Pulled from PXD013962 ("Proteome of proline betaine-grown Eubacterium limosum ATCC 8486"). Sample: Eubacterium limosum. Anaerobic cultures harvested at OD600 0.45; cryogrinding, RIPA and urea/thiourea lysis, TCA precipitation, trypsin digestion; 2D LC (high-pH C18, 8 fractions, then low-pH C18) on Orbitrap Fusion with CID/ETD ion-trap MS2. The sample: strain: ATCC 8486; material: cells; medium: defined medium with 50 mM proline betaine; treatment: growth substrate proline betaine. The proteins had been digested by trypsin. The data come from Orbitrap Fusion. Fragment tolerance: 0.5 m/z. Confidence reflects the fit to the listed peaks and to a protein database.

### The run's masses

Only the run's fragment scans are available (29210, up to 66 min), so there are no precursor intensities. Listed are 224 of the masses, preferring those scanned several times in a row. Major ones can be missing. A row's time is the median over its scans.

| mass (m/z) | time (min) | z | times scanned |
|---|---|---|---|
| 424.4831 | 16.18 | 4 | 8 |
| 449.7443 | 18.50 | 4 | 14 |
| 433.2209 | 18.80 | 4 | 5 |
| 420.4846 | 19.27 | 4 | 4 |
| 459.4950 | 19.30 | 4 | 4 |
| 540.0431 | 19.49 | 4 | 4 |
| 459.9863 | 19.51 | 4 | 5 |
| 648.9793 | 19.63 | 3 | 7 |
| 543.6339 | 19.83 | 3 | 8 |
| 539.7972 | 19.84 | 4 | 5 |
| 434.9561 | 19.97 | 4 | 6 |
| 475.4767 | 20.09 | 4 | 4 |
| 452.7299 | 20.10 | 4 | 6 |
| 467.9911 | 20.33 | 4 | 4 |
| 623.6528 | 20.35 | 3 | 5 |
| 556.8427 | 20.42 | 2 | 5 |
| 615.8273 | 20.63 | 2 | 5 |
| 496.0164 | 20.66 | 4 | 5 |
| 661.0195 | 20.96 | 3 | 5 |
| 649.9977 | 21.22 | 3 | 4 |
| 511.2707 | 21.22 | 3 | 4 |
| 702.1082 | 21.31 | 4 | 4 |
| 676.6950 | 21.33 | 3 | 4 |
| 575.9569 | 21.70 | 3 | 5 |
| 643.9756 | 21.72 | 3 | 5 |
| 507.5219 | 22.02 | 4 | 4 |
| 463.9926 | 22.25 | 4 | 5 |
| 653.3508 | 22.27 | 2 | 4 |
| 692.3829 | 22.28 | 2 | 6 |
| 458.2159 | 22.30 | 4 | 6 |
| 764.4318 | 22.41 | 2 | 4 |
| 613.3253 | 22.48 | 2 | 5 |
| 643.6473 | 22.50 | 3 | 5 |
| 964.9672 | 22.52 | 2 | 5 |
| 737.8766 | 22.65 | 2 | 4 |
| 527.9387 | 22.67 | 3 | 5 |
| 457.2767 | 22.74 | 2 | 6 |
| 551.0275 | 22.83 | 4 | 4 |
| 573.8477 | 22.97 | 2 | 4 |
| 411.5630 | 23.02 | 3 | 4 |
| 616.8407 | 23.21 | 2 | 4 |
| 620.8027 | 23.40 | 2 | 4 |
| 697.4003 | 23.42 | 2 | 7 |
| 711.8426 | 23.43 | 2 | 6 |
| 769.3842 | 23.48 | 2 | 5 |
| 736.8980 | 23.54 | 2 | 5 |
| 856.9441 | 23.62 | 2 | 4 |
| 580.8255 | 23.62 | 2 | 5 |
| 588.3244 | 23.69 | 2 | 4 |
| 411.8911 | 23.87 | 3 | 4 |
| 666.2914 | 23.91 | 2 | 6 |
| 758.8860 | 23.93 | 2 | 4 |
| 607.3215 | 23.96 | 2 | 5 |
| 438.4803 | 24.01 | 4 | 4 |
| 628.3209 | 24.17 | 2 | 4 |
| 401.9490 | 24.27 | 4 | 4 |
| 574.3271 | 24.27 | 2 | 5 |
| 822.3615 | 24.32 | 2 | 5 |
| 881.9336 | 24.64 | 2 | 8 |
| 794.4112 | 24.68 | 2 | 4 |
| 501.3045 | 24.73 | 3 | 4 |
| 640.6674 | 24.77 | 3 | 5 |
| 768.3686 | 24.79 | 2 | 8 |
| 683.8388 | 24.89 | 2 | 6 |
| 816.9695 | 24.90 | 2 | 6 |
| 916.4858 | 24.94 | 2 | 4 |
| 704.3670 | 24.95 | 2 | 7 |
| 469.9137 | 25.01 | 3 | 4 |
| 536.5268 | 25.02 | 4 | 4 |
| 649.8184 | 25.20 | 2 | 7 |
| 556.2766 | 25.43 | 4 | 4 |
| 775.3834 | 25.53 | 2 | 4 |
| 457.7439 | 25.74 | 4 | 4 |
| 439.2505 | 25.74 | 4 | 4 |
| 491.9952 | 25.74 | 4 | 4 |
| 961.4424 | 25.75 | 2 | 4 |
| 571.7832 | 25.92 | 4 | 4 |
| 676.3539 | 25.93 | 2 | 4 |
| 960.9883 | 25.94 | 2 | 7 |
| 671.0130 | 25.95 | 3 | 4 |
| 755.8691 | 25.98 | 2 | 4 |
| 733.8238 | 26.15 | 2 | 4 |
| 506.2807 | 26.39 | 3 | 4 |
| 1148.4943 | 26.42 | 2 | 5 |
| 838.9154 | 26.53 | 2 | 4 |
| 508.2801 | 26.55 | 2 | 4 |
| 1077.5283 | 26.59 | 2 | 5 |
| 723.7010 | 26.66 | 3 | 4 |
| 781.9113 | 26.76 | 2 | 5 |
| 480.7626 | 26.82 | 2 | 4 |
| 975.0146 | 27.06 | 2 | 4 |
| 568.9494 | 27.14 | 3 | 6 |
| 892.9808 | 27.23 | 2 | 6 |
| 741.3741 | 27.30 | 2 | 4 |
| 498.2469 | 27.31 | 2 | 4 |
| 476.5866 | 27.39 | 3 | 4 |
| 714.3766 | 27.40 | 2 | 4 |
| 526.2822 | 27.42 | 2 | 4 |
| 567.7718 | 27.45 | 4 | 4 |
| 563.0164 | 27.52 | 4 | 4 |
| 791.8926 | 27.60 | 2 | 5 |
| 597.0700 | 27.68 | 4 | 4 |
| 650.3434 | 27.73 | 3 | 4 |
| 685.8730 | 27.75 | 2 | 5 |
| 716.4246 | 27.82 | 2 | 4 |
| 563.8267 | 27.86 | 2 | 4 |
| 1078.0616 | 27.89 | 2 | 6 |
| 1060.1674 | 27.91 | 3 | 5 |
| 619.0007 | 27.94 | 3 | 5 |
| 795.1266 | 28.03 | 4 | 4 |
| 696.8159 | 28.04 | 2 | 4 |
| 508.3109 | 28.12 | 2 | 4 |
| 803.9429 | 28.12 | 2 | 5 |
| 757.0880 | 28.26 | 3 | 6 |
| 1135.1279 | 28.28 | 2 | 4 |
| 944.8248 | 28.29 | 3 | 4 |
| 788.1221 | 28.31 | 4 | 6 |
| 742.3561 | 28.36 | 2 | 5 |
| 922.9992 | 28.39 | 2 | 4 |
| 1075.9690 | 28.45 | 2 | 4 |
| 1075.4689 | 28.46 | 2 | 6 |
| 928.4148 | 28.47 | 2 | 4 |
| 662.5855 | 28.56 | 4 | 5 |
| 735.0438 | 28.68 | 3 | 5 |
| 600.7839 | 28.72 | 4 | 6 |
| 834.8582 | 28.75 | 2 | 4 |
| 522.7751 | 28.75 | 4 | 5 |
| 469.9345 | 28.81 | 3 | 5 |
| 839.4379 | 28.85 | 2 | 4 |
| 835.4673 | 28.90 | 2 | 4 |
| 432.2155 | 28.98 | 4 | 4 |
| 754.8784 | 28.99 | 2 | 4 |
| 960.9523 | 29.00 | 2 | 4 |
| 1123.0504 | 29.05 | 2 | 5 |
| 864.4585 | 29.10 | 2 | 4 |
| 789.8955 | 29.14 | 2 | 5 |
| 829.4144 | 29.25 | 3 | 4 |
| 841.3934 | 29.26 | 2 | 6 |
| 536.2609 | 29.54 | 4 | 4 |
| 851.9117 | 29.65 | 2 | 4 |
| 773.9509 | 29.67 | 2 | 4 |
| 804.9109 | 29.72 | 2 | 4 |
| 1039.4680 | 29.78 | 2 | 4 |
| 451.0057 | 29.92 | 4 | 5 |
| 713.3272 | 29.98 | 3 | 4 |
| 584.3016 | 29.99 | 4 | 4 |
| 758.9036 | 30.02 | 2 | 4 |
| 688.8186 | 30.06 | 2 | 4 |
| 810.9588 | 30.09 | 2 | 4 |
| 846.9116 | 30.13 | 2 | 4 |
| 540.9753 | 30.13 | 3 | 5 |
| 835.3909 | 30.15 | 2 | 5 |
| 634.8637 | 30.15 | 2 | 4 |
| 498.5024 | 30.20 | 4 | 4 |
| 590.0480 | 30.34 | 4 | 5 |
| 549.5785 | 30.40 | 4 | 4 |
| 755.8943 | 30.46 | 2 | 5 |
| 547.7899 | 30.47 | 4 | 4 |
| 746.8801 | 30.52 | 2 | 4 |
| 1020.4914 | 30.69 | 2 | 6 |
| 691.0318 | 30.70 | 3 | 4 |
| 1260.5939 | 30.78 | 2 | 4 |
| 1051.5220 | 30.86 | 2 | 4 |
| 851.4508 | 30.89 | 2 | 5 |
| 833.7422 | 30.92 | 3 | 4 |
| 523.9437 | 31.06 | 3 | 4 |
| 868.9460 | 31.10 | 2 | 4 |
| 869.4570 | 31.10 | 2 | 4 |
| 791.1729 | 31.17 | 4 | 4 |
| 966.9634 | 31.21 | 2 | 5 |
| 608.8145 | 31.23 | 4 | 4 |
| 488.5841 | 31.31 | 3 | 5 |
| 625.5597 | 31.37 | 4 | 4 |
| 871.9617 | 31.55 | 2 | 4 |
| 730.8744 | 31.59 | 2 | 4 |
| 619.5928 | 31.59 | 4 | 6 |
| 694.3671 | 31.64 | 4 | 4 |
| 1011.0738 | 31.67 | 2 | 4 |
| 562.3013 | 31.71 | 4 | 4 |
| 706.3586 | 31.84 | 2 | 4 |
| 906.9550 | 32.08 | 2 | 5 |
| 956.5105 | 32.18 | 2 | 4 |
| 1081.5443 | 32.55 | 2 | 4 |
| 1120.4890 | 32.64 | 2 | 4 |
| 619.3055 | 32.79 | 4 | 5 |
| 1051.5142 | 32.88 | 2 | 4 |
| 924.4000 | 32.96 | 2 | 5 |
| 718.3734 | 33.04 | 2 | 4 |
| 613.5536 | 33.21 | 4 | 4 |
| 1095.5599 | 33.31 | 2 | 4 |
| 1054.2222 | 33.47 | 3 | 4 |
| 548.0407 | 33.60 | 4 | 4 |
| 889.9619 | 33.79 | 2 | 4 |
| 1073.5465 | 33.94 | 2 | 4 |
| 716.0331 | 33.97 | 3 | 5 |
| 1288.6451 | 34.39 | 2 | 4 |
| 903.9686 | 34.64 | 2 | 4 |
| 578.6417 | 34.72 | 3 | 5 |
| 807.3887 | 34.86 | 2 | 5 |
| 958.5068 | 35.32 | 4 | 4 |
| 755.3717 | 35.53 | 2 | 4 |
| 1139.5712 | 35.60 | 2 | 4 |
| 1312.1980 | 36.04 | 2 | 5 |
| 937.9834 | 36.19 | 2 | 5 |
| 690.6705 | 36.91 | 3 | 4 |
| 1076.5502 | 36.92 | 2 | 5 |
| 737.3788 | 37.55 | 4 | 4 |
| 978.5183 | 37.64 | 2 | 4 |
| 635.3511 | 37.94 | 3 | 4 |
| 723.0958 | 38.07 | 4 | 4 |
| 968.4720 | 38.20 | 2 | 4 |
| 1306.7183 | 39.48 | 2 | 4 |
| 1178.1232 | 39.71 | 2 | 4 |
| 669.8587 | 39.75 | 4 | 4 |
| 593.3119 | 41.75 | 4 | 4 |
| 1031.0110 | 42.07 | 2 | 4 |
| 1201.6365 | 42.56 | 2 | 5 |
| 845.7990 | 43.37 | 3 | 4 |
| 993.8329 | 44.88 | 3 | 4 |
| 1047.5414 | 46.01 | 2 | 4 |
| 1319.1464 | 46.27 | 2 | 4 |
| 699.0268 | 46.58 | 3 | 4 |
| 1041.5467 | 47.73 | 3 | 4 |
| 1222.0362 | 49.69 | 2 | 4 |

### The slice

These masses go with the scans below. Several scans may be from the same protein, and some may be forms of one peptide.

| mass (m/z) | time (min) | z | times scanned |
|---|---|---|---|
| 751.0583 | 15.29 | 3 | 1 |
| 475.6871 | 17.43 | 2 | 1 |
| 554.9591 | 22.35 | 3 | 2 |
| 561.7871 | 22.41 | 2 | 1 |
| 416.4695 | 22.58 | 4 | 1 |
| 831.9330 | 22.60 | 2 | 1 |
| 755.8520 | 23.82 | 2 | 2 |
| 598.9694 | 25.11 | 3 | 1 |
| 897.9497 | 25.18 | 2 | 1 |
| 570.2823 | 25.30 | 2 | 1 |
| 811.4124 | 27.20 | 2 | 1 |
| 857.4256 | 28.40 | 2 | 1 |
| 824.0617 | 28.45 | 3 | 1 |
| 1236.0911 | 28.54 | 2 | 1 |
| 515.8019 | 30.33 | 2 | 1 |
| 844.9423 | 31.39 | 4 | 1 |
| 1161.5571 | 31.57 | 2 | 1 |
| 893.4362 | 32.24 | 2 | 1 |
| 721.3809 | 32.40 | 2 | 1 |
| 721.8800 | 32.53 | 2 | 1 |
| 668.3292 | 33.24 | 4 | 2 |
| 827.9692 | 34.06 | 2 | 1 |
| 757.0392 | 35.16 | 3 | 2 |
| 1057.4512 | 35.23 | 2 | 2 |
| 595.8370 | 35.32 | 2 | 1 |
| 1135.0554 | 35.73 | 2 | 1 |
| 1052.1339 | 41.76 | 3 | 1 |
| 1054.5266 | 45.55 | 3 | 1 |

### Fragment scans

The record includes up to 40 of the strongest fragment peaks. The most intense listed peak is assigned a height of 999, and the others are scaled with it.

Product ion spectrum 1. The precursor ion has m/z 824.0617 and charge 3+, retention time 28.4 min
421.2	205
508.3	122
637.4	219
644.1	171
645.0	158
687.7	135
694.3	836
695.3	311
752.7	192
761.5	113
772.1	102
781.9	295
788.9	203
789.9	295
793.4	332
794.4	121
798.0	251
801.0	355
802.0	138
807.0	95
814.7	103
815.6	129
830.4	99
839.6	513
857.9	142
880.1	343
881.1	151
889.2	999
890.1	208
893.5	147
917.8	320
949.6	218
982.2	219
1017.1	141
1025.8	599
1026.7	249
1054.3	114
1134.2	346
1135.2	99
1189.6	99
ID: SVDGVSFSVDKGETLGVVGESGC[+57.0215]GK 90%
Peak assignments: {"889.2": "b18 2+", "694.3": "y7", "1025.8": "b21 2+", "839.6": "b17 2+", "1134.2": "b23 2+", "880.1": "b18-H2O 2+", "793.4": "y8", "917.8": "b19 2+", "695.3": "y7 isotope", "789.9": "b16 2+", "982.2": "b20 2+", "637.4": "y6", "949.6": "y10", "421.2": "y4", "508.3": "y5", "794.4": "y8 isotope", "1054.3": "b22 2+", "761.5": "b15 2+ or b8-H2O", "830.4": "b17-H2O 2+"}

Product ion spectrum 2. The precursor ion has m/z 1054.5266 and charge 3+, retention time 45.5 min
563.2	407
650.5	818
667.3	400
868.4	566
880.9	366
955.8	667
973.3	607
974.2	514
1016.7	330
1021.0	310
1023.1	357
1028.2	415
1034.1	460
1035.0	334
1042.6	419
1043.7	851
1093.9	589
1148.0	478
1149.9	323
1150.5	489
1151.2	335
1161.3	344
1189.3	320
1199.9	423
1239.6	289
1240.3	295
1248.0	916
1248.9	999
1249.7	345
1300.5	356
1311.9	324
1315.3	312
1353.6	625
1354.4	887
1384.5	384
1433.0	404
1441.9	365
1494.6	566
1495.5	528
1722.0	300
ID: unidentified

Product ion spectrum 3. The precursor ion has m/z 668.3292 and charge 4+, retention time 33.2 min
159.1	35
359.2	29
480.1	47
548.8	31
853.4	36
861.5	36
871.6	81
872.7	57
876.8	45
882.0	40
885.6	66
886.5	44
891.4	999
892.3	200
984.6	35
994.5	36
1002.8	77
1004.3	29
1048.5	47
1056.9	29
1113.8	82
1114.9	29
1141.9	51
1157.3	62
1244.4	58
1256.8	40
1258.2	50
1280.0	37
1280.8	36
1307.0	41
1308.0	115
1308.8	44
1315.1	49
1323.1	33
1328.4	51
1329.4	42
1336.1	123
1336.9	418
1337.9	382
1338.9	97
ID: not identified

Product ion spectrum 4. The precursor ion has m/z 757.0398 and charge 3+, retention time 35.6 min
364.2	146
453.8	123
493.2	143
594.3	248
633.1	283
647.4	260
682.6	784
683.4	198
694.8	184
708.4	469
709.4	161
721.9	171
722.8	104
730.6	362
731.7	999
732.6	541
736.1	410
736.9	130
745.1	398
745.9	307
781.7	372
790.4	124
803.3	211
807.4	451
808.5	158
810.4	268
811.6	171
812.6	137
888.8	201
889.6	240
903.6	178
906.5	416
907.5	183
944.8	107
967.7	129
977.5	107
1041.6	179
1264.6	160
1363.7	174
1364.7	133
ID: VAFTDIYPEDLVVVNTEGC[+57.0215]K 99%
Peak assignments: {"731.7": "b13 2+", "682.6": "b12 2+", "708.4": "y6", "807.4": "y7", "906.5": "y8", "781.7": "b14 2+", "730.6": "y13 2+", "633.1": "b11 2+", "810.4": "b7", "647.4": "b6", "594.3": "y5", "888.8": "b16 2+", "1363.7": "b12", "811.6": "b7 isotope", "709.4": "y6 isotope", "1264.6": "b11", "808.5": "y7 isotope", "364.2": "y3", "493.2": "y4", "1364.7": "b12 isotope", "967.7": "y17-H2O 2+", "790.4": "y7-NH3", "453.8": "y8 2+", "944.8": "b17-H2O 2+"}

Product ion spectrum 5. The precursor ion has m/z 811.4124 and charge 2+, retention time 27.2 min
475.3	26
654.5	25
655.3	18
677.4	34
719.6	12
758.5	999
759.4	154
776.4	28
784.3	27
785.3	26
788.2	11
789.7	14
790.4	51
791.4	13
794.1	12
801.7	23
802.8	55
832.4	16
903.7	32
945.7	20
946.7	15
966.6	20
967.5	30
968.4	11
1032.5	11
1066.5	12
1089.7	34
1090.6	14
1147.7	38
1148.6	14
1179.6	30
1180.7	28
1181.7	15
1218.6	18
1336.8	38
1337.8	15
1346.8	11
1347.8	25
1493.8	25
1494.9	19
ID: KFQEWILSDEAQK 99%
Peak assignments: {"790.4": "y7", "1147.7": "b9", "677.4": "y6", "1089.7": "y9", "903.7": "y8", "475.3": "y4", "1347.8": "b11", "1493.8": "y12", "1494.9": "y12 isotope", "1148.6": "b9 isotope", "1090.6": "y9 isotope", "791.4": "y7 isotope"}

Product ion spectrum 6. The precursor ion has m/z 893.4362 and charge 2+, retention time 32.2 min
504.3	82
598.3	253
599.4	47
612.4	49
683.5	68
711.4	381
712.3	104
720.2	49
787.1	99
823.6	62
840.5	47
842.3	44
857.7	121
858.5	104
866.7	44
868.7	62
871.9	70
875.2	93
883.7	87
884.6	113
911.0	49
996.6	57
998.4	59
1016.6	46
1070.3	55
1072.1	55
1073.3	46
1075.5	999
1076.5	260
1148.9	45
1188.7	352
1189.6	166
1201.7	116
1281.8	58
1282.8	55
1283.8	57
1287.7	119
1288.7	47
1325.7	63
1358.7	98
ID: GGVDVAVIPDEMVEAER 90%
Peak assignments: {"1075.5": "y9", "711.4": "b8", "1188.7": "y10", "1076.5": "y9 isotope", "598.3": "b7", "1189.6": "y10 isotope", "1287.7": "y11", "884.6": "parent-H2O 2+", "712.3": "b8 isotope", "787.1": "y14 2+", "1358.7": "y12", "504.3": "y4", "683.5": "a8", "599.4": "b7 isotope", "1288.7": "y11 isotope"}

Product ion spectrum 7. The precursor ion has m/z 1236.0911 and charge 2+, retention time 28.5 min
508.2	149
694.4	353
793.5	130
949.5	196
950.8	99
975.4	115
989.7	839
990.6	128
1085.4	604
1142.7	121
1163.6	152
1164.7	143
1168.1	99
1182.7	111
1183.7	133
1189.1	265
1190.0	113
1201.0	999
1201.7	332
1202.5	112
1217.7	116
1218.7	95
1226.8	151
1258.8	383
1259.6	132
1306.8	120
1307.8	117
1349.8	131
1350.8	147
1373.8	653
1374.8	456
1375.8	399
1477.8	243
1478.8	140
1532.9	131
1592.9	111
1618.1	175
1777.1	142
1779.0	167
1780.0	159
ID: SVDGVSFSVDKGETLGVVGESGC[+57.0215]GK via the M+1 peak 90%
Peak assignments: {"1085.4": "y22 2+", "694.4": "y7", "1477.8": "y15", "949.5": "y10", "1779.0": "y18", "1780.0": "y18 isotope", "1163.6": "y12", "1226.8": "parent-H2O 2+", "508.2": "y5", "1777.1": "b18", "1478.8": "y15 isotope", "1349.8": "y14", "793.5": "y8", "1142.7": "y23 2+", "975.4": "b10-H2O", "1592.9": "y16"}

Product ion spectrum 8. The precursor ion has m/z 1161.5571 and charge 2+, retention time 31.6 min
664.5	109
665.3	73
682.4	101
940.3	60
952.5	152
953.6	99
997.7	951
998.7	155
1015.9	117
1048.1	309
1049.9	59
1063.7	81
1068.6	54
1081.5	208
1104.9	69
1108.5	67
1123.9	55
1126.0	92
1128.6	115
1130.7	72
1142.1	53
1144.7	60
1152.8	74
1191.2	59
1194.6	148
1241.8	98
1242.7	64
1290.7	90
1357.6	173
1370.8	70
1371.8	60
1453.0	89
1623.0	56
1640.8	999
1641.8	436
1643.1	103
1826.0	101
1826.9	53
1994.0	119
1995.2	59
ID: AGVTPAGQPWYIESGSGMGDTLK 90%
Peak assignments: {"1640.8": "y15", "997.7": "y19 2+", "1641.8": "y15 isotope", "1048.1": "y20 2+", "1081.5": "y11", "1357.6": "y13", "952.5": "y10", "1194.6": "y12", "1994.0": "y19", "1128.6": "b11", "664.5": "y6 or b8-H2O", "682.4": "b8", "1826.0": "y17", "953.6": "y10 isotope", "1241.8": "b12", "1126.0": "y22 2+", "1152.8": "parent-H2O 2+", "1370.8": "b13", "1242.7": "b12 isotope", "1371.8": "b13 isotope", "1995.2": "y19 isotope", "1826.9": "y17 isotope"}

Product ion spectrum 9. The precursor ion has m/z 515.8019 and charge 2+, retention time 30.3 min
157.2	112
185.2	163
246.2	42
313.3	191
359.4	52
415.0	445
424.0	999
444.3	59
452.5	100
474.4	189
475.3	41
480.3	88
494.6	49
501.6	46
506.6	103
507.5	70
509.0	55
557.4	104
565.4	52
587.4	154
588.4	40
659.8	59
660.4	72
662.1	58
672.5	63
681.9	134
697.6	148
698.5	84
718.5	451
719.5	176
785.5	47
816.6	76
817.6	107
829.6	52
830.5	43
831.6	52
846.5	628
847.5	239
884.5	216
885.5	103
ID: AIQMLDLVK 99%
Peak assignments: {"424.0": "y7 2+", "846.5": "y7", "718.5": "y6", "415.0": "y7-H2O 2+", "847.5": "y7 isotope", "884.5": "b8", "313.3": "b3", "474.4": "y4", "719.5": "y6 isotope", "185.2": "b2", "587.4": "y5", "157.2": "a2", "557.4": "b5", "885.5": "b8 isotope", "506.6": "parent-H2O 2+", "480.3": "y8 2+", "672.5": "b6", "444.3": "b4", "359.4": "y3", "829.6": "y7-NH3", "785.5": "b7", "246.2": "y2", "475.3": "y4 isotope", "588.4": "y5 isotope"}

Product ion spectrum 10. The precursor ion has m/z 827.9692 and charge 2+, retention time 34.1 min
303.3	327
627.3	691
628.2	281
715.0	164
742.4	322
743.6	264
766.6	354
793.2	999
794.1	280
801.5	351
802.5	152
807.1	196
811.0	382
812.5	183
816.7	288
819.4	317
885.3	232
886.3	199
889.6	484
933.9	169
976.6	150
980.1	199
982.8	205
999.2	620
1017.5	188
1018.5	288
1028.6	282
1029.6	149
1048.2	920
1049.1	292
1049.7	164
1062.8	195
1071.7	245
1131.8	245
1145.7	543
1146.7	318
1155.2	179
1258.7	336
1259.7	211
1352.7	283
ID: LIGIIQQFDPAGVGAR 99%
Peak assignments: {"627.3": "y7", "1145.7": "y11", "889.6": "y9", "766.6": "b7", "1258.7": "y12", "303.3": "y3", "742.4": "y8", "1146.7": "y11 isotope", "819.4": "parent-H2O 2+", "1352.7": "b13", "1028.6": "b9", "628.2": "y7 isotope", "1259.7": "y12 isotope", "1017.5": "y10", "715.0": "y14 2+", "1029.6": "b9 isotope"}

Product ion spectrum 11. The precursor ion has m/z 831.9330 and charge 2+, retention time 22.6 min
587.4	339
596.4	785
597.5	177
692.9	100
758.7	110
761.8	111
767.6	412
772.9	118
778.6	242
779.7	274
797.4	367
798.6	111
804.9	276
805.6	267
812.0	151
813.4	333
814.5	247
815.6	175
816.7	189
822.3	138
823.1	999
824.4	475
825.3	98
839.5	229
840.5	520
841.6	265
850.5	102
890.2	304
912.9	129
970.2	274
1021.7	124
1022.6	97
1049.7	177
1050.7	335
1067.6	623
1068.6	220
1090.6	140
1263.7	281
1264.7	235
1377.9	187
ID: ERPEIVDLDGHQVR 45%; ERPELVDLDGHQVR 45%
Mass alone cannot separate the I and L versions.
Peak assignments, taking the likeliest candidate: {"823.1": "parent-H2O 2+", "596.4": "y5", "1067.6": "b9", "767.6": "y13 2+", "1263.7": "y11-NH3", "1264.7": "y11-NH3 isotope", "839.5": "b7", "1068.6": "b9 isotope", "1377.9": "y12", "597.5": "y5 isotope"}

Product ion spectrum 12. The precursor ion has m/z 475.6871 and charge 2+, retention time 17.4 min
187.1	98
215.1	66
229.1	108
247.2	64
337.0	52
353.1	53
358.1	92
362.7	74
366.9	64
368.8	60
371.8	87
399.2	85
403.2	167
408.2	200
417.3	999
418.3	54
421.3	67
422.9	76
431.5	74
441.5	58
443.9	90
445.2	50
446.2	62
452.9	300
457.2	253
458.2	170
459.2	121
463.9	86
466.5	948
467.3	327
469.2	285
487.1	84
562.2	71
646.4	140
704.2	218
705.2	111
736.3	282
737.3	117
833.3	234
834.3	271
ID: YGHEGC[+57.0215]EV 98%
Peak assignments: {"417.3": "b7 2+", "466.5": "parent-H2O 2+", "469.2": "b4-H2O", "833.3": "b7", "704.2": "b6", "705.2": "b6 isotope", "229.1": "y2-H2O", "358.1": "b3", "487.1": "b4", "247.2": "y2", "446.2": "y4-H2O"}

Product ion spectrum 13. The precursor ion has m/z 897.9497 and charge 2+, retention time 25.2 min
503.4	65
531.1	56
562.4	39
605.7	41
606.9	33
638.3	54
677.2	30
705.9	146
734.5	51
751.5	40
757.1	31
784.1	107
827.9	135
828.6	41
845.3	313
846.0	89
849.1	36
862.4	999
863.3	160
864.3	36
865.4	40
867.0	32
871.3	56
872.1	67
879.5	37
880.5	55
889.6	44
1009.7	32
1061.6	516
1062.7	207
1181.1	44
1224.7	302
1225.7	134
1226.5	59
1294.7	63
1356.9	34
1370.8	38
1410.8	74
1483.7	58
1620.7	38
ID: VEGVWYPSSEVHIHR 99%
Peak assignments: {"1061.6": "y9", "1224.7": "y10", "1062.7": "y9 isotope", "705.9": "y11 2+", "1225.7": "y10 isotope", "784.1": "y13 2+", "1410.8": "y11", "1483.7": "b13", "734.5": "b6", "562.4": "y4", "1620.7": "b14", "1370.8": "b12"}

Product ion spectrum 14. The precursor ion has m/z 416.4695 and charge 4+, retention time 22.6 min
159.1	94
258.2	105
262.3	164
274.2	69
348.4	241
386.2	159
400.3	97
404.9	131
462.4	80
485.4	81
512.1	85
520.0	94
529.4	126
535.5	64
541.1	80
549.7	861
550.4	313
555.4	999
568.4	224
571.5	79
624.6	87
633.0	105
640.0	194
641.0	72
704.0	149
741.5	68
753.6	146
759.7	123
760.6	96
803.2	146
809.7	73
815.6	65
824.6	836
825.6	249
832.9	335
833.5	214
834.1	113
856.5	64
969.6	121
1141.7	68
ID: ERPEIVDLDGHQVR 45%; ERPELVDLDGHQVR 45%
Mass alone cannot separate the I and L versions.
Peak assignments, taking the likeliest candidate: {"824.6": "y7", "825.6": "y7 isotope", "258.2": "a2", "520.0": "y9 2+", "512.1": "b4 or y13 3+", "274.2": "y2"}

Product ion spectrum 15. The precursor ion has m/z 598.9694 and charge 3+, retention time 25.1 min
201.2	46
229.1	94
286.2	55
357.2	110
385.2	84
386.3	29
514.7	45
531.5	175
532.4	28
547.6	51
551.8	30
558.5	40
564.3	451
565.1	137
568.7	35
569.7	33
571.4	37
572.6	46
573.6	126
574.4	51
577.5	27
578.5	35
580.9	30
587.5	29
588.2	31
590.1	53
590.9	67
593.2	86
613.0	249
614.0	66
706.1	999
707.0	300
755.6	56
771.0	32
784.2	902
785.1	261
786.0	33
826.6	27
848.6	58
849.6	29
ID: VEGVWYPSSEVHIHR 90%
Peak assignments: {"706.1": "y11 2+", "784.2": "y13 2+", "613.0": "y10 2+", "531.5": "y9 2+", "357.2": "a4", "229.1": "b2", "593.2": "parent-H2O 3+", "385.2": "b4", "848.6": "y14 2+", "755.6": "y12 2+", "286.2": "b3", "201.2": "a2", "571.4": "b5", "386.3": "b4 isotope"}

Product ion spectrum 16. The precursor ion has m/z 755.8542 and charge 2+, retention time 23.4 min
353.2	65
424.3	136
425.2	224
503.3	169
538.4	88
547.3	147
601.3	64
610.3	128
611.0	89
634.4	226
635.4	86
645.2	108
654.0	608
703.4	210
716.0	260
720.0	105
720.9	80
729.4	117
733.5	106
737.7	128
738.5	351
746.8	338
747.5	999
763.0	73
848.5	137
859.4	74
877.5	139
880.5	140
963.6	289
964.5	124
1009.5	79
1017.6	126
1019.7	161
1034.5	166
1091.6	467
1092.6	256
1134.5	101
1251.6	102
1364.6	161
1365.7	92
ID: GFSQGADDVSSEAIK 99%
Peak assignments: {"654.0": "y13 2+", "1091.6": "y11", "746.8": "parent-H2O 2+", "963.6": "y9", "1092.6": "y11 isotope", "634.4": "y6", "1034.5": "y10", "1364.6": "b14", "547.3": "y5", "877.5": "b9", "848.5": "y8", "610.3": "y12 2+", "733.5": "y7", "1251.6": "b13", "1365.7": "b14 isotope", "635.4": "y6 isotope", "859.4": "b9-H2O", "601.3": "y12-H2O 2+"}

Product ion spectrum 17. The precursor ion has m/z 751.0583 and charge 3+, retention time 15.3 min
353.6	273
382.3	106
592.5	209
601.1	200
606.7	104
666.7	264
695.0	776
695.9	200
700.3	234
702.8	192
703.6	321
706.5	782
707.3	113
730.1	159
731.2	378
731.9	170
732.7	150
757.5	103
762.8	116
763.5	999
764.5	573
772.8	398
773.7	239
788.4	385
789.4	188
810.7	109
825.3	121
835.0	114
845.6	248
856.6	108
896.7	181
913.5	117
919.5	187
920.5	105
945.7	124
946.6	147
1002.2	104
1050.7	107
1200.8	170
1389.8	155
ID: no peptide assigned

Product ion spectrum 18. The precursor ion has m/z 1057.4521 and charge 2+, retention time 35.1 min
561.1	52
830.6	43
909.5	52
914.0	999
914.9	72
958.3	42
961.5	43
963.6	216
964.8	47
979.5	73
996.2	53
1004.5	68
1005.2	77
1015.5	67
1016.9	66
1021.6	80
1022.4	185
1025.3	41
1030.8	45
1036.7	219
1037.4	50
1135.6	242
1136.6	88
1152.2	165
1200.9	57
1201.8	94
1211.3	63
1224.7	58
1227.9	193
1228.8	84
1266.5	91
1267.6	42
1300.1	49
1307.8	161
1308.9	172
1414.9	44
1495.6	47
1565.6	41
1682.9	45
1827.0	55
ID: GMVPSFNDMPEGC[+57.0215]LFC[+57.0215]PR 90%
Peak assignments: {"914.0": "y15 2+", "1135.6": "y9", "963.6": "y16 2+", "1266.5": "y10", "1136.6": "y9 isotope", "1021.6": "y8-NH3", "979.5": "b9", "1827.0": "y15", "909.5": "y7", "1495.6": "y12", "1682.9": "b15", "830.6": "b8-H2O", "961.5": "b9-H2O", "1267.6": "y10 isotope"}

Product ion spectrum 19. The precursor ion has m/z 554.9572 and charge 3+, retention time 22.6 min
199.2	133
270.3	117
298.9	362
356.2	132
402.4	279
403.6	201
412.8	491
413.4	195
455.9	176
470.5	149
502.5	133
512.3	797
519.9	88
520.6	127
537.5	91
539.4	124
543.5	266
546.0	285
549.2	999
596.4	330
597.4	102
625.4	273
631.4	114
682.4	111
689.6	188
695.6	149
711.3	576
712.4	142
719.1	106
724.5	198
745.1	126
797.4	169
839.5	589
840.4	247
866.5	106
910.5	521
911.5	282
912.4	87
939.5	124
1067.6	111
ID: ERPEIVDLDGHQVR 50%; ERPELVDLDGHQVR 50%
Mass alone cannot separate the I and L versions.
Peak assignments, taking the likeliest candidate: {"549.2": "parent-H2O 3+", "512.3": "b4", "839.5": "b7", "711.3": "y6", "412.8": "y7 2+", "298.9": "y5 2+", "596.4": "y5", "402.4": "y3", "625.4": "b5", "840.4": "b7 isotope", "724.5": "b6", "689.6": "y12 2+", "695.6": "b12 2+", "470.5": "y8 2+", "712.4": "y6 isotope", "356.2": "y6 2+", "745.1": "b13 2+", "939.5": "y8", "539.4": "y4", "270.3": "y4 2+", "631.4": "b11 2+", "1067.6": "b9", "597.4": "y5 isotope", "519.9": "y9 2+"}

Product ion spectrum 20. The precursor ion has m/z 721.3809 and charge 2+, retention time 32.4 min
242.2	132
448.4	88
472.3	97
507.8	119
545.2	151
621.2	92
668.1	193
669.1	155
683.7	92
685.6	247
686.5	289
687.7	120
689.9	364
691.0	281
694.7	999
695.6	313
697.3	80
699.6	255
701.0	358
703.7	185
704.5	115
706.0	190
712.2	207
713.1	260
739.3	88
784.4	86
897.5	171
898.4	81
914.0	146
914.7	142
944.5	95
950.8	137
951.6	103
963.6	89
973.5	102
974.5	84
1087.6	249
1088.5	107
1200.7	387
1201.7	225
ID: LQINSFYQGMLK 90%
Peak assignments: {"1200.7": "y10", "686.5": "b6-NH3", "1087.6": "y9", "1201.7": "y10 isotope", "712.2": "parent-H2O 2+", "242.2": "b2", "687.7": "b6-NH3 isotope", "1088.5": "y9 isotope", "973.5": "y8", "448.4": "y4", "739.3": "y6"}

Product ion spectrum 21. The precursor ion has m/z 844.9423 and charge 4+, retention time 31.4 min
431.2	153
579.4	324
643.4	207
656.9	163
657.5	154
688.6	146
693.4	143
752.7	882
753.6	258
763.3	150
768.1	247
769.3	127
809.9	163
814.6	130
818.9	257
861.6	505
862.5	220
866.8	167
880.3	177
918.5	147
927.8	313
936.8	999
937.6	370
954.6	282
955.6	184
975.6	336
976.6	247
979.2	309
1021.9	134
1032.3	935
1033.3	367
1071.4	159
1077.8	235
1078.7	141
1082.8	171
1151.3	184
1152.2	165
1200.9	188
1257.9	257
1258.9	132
ID: unassigned

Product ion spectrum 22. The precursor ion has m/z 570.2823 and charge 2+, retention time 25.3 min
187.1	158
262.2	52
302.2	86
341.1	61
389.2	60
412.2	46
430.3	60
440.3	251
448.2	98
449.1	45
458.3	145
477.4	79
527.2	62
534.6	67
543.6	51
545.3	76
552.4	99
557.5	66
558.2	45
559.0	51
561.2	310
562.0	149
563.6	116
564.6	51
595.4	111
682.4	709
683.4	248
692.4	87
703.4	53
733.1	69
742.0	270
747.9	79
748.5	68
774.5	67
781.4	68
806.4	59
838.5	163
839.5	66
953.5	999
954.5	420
ID: SVDGVSFSVDK 99%
Peak assignments: {"953.5": "y9", "682.4": "y6", "954.5": "y9 isotope", "561.2": "parent-H2O 2+", "440.3": "b5-H2O", "683.4": "y6 isotope", "838.5": "y8", "187.1": "b2", "458.3": "b5", "595.4": "y5", "448.2": "y4", "692.4": "b7", "302.2": "b3", "477.4": "y9 2+", "545.3": "b6", "781.4": "y7", "839.5": "y8 isotope", "341.1": "b4-H2O", "262.2": "y2"}

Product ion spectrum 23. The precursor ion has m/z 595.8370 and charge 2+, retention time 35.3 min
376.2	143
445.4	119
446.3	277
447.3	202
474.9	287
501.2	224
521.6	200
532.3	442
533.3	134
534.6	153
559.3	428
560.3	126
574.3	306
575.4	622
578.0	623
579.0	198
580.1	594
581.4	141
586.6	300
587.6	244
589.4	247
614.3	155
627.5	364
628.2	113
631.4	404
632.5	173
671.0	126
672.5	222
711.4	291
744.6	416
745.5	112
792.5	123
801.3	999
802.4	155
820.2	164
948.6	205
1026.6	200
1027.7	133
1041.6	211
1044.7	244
ID: EIFEILEAVK 99%
Peak assignments: {"801.3": "y7", "559.3": "y5", "474.9": "y8 2+", "446.3": "y4", "1044.7": "b9", "501.2": "b4-H2O", "672.5": "y6", "948.6": "y8", "1026.6": "b9-H2O", "802.4": "y7 isotope", "614.3": "b5-H2O", "1027.7": "b9-H2O isotope", "560.3": "y5 isotope"}

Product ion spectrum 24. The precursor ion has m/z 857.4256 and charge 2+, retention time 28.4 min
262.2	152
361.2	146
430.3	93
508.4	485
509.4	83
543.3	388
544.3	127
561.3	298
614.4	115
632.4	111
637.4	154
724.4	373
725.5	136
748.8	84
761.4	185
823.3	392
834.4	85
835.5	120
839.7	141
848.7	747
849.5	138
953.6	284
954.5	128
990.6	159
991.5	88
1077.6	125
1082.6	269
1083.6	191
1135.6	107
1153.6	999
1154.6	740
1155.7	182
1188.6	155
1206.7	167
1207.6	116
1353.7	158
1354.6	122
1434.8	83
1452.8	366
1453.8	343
ID: AFQTIAETQSEFVSR 99%
Peak assignments: {"1153.6": "y10", "848.7": "parent-H2O 2+", "1154.6": "y10 isotope", "508.4": "y4", "543.3": "b5-H2O", "724.4": "y6", "1452.8": "b13", "1453.8": "b13 isotope", "561.3": "b5", "953.6": "y8", "1082.6": "y9", "1083.6": "y9 isotope", "761.4": "b7", "1206.7": "b11", "990.6": "b9", "1353.7": "b12", "1188.6": "b11-H2O", "637.4": "y5", "262.2": "y2", "361.2": "y3", "725.5": "y6 isotope", "954.5": "y8 isotope", "1077.6": "b10", "1354.6": "b12 isotope", "835.5": "y7-NH3", "1207.6": "b11 isotope", "614.4": "b6-H2O", "632.4": "b6", "1135.6": "y10-H2O", "430.3": "b4-H2O", "991.5": "b9 isotope", "834.4": "y7-H2O or a8", "748.8": "y13 2+", "509.4": "y4 isotope", "1434.8": "b13-H2O"}

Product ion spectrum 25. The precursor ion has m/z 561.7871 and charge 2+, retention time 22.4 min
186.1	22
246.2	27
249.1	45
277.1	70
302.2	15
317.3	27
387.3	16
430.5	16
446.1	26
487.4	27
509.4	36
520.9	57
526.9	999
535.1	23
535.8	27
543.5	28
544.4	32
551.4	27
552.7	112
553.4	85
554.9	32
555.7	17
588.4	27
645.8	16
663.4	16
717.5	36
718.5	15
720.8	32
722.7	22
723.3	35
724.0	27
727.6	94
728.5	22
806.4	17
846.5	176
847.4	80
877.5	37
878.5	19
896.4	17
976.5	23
ID: FEEETGIAVK 99%
Peak assignments: {"846.5": "y8", "552.7": "parent-H2O 2+", "847.4": "y8 isotope", "277.1": "b2", "249.1": "a2", "877.5": "b8", "717.5": "y7", "317.3": "y3", "246.2": "y2", "588.4": "y6", "487.4": "y5", "535.1": "b4", "976.5": "b9", "878.5": "b8 isotope", "806.4": "b7", "718.5": "y7 isotope"}

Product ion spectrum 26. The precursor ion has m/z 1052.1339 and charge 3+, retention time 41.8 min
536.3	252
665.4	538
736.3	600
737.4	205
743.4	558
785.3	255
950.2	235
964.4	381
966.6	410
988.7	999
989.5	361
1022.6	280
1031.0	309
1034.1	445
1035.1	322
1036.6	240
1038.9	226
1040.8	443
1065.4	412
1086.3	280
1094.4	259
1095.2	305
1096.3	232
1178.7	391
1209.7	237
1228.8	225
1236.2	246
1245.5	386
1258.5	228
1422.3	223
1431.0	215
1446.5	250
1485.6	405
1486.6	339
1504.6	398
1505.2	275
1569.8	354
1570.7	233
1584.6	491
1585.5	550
ID: QEGYDDEEYENLVNNYLTDLAENQFK via the M+1 peak 85%
Peak assignments: {"988.7": "b16 2+", "736.3": "y6", "1585.5": "b13 isotope", "665.4": "y5", "1584.6": "b13", "1065.4": "y9", "1485.6": "b12", "1504.6": "b25 2+", "1178.7": "y10", "1245.5": "b21 2+", "964.4": "y8", "1569.8": "y13", "1486.6": "b12 isotope", "1094.4": "y18 2+", "785.3": "y13 2+", "536.3": "y4", "1236.2": "b21-H2O 2+", "1209.7": "b20 2+", "1570.7": "y13 isotope", "1258.5": "b10", "1431.0": "b24 2+", "737.4": "y6 isotope"}

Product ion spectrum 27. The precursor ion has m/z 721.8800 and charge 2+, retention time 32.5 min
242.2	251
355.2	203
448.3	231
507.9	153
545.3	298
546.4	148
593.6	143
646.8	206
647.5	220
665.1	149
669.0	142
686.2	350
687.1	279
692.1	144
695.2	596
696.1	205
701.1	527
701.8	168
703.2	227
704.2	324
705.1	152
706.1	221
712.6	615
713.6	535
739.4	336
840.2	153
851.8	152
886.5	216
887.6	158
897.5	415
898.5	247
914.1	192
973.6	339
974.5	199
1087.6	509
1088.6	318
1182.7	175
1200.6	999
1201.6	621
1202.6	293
ID: LQINSFYQGMLK via the M+1 peak 99%
Peak assignments: {"1200.6": "y10", "1201.6": "y10 isotope", "712.6": "parent-H2O 2+", "1087.6": "y9", "973.6": "y8", "739.4": "y6", "1088.6": "y9 isotope", "242.2": "b2", "448.3": "y4", "886.5": "y7", "355.2": "b3", "974.5": "y8 isotope", "1182.7": "b10 or y10-H2O", "887.6": "y7 isotope", "665.1": "y11 2+"}

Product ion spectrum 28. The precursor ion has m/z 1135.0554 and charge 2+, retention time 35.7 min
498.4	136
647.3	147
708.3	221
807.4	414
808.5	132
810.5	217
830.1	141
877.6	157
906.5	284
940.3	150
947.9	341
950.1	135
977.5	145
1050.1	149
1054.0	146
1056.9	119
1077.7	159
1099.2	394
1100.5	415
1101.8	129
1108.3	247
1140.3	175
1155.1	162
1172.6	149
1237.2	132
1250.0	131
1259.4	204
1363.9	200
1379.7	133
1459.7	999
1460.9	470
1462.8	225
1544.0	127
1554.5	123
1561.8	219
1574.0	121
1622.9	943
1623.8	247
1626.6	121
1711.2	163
Same neutral mass as scan 4, in a different charge state and at about the same time. Shared peaks include that scan's b6, b7, b12, y6, y7 and y8.
ID: VAFTDIYPEDLVVVNTEGC[+57.0215]K 90%
Peak assignments: {"1459.7": "y13", "1622.9": "y14", "1460.9": "y13 isotope", "807.4": "y7", "906.5": "y8", "1623.8": "y14 isotope", "1462.8": "b13", "708.3": "y6", "1561.8": "b14", "810.5": "b7", "1363.9": "b12", "1050.1": "y18 2+", "647.3": "b6", "808.5": "y7 isotope", "1544.0": "b14-H2O"}

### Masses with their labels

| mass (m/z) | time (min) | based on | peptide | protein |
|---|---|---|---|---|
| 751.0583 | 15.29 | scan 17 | unassigned | - |
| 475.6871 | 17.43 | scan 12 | YGHEGC[+57.0215]EV | Aldolase (A0AAC9QRK9) |
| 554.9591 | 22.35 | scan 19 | ERPEIVDLDGHQVR (I or L uncertain) | ABC transporter ATP-binding protein (A0AAC9QVK7) |
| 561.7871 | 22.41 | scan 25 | FEEETGIAVK | PBP superfamily domain protein (A0A6N3CW30) |
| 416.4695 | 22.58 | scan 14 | ERPEIVDLDGHQVR (I or L uncertain) | ABC transporter ATP-binding protein (A0AAC9QVK7) |
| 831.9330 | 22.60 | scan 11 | ERPEIVDLDGHQVR (I or L uncertain) | ABC transporter ATP-binding protein (A0AAC9QVK7) |
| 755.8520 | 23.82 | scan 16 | GFSQGADDVSSEAIK | rpoN |
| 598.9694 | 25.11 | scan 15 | VEGVWYPSSEVHIHR | Aldolase (A0AAC9QRK9) |
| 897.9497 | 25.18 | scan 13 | VEGVWYPSSEVHIHR | Aldolase (A0AAC9QRK9) |
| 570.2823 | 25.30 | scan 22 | SVDGVSFSVDK | ABC transporter ATP-binding protein (A0AAC9QVK7) |
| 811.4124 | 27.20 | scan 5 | KFQEWILSDEAQK | PBP superfamily domain protein (A0A6N3CW30) |
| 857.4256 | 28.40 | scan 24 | AFQTIAETQSEFVSR | PBP superfamily domain protein (A0A6N3CW30) |
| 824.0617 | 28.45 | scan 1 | SVDGVSFSVDKGETLGVVGESGC[+57.0215]GK | ABC transporter ATP-binding protein (A0AAC9QVK7) |
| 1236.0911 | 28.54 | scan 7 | SVDGVSFSVDKGETLGVVGESGC[+57.0215]GK via the M+1 peak | ABC transporter ATP-binding protein (A0AAC9QVK7) |
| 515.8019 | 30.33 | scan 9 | AIQMLDLVK | ABC transporter ATP-binding protein (A0AAC9QVK7) |
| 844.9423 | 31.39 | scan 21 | unassigned | - |
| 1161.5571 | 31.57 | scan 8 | AGVTPAGQPWYIESGSGMGDTLK | PBP superfamily domain protein (A0A6N3CW30) |
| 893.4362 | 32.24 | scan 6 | GGVDVAVIPDEMVEAER | Aldolase (A0AAC9QRK9) |
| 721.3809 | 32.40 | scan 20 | LQINSFYQGMLK | rpoN |
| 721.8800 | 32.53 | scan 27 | LQINSFYQGMLK via the M+1 peak | rpoN |
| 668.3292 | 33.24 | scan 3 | unassigned | - |
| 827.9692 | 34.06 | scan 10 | LIGIIQQFDPAGVGAR | rpoN |
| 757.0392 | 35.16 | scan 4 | VAFTDIYPEDLVVVNTEGC[+57.0215]K | Aldolase (A0AAC9QRK9) |
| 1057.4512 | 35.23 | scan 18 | GMVPSFNDMPEGC[+57.0215]LFC[+57.0215]PR | ABC transporter ATP-binding protein (A0AAC9QVK7) |
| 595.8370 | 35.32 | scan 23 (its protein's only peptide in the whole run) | EIFEILEAVK | hydA (rests on one peptide) |
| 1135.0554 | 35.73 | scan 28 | VAFTDIYPEDLVVVNTEGC[+57.0215]K | Aldolase (A0AAC9QRK9) |
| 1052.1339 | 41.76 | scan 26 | QEGYDDEEYENLVNNYLTDLAENQFK via the M+1 peak | rpoN |
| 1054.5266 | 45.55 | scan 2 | unassigned | - |

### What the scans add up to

- Scans 1, 7, 9, 11, 14, 18, 19 and 22: 5 peptides of ABC transporter ATP-binding protein (B2M23_13690, A0AAC9QVK7). These scans cover residues 22-46, 131-139, 272-289 and 300-313 of its 325 residues.
- Scans 4, 6, 12, 13, 15 and 28: 4 peptides of Aldolase (B2M23_01215, A0AAC9QRK9). These scans cover residues 46-80, 190-206 and 213-220 of its 220 residues.
- Scans 5, 8, 24 and 25: 4 peptides of PBP superfamily domain protein (ELLFYP34_02866, A0A6N3CW30). These scans cover residues 65-74, 146-160, 177-199 and 259-271 of its 290 residues.
- Scans 10, 16, 20, 26 and 27: 4 peptides of RNA polymerase factor sigma-54 (rpoN, A0AAC9QRD3). These scans cover residues 173-188, 200-225, 290-301 and 400-414 of its 470 residues.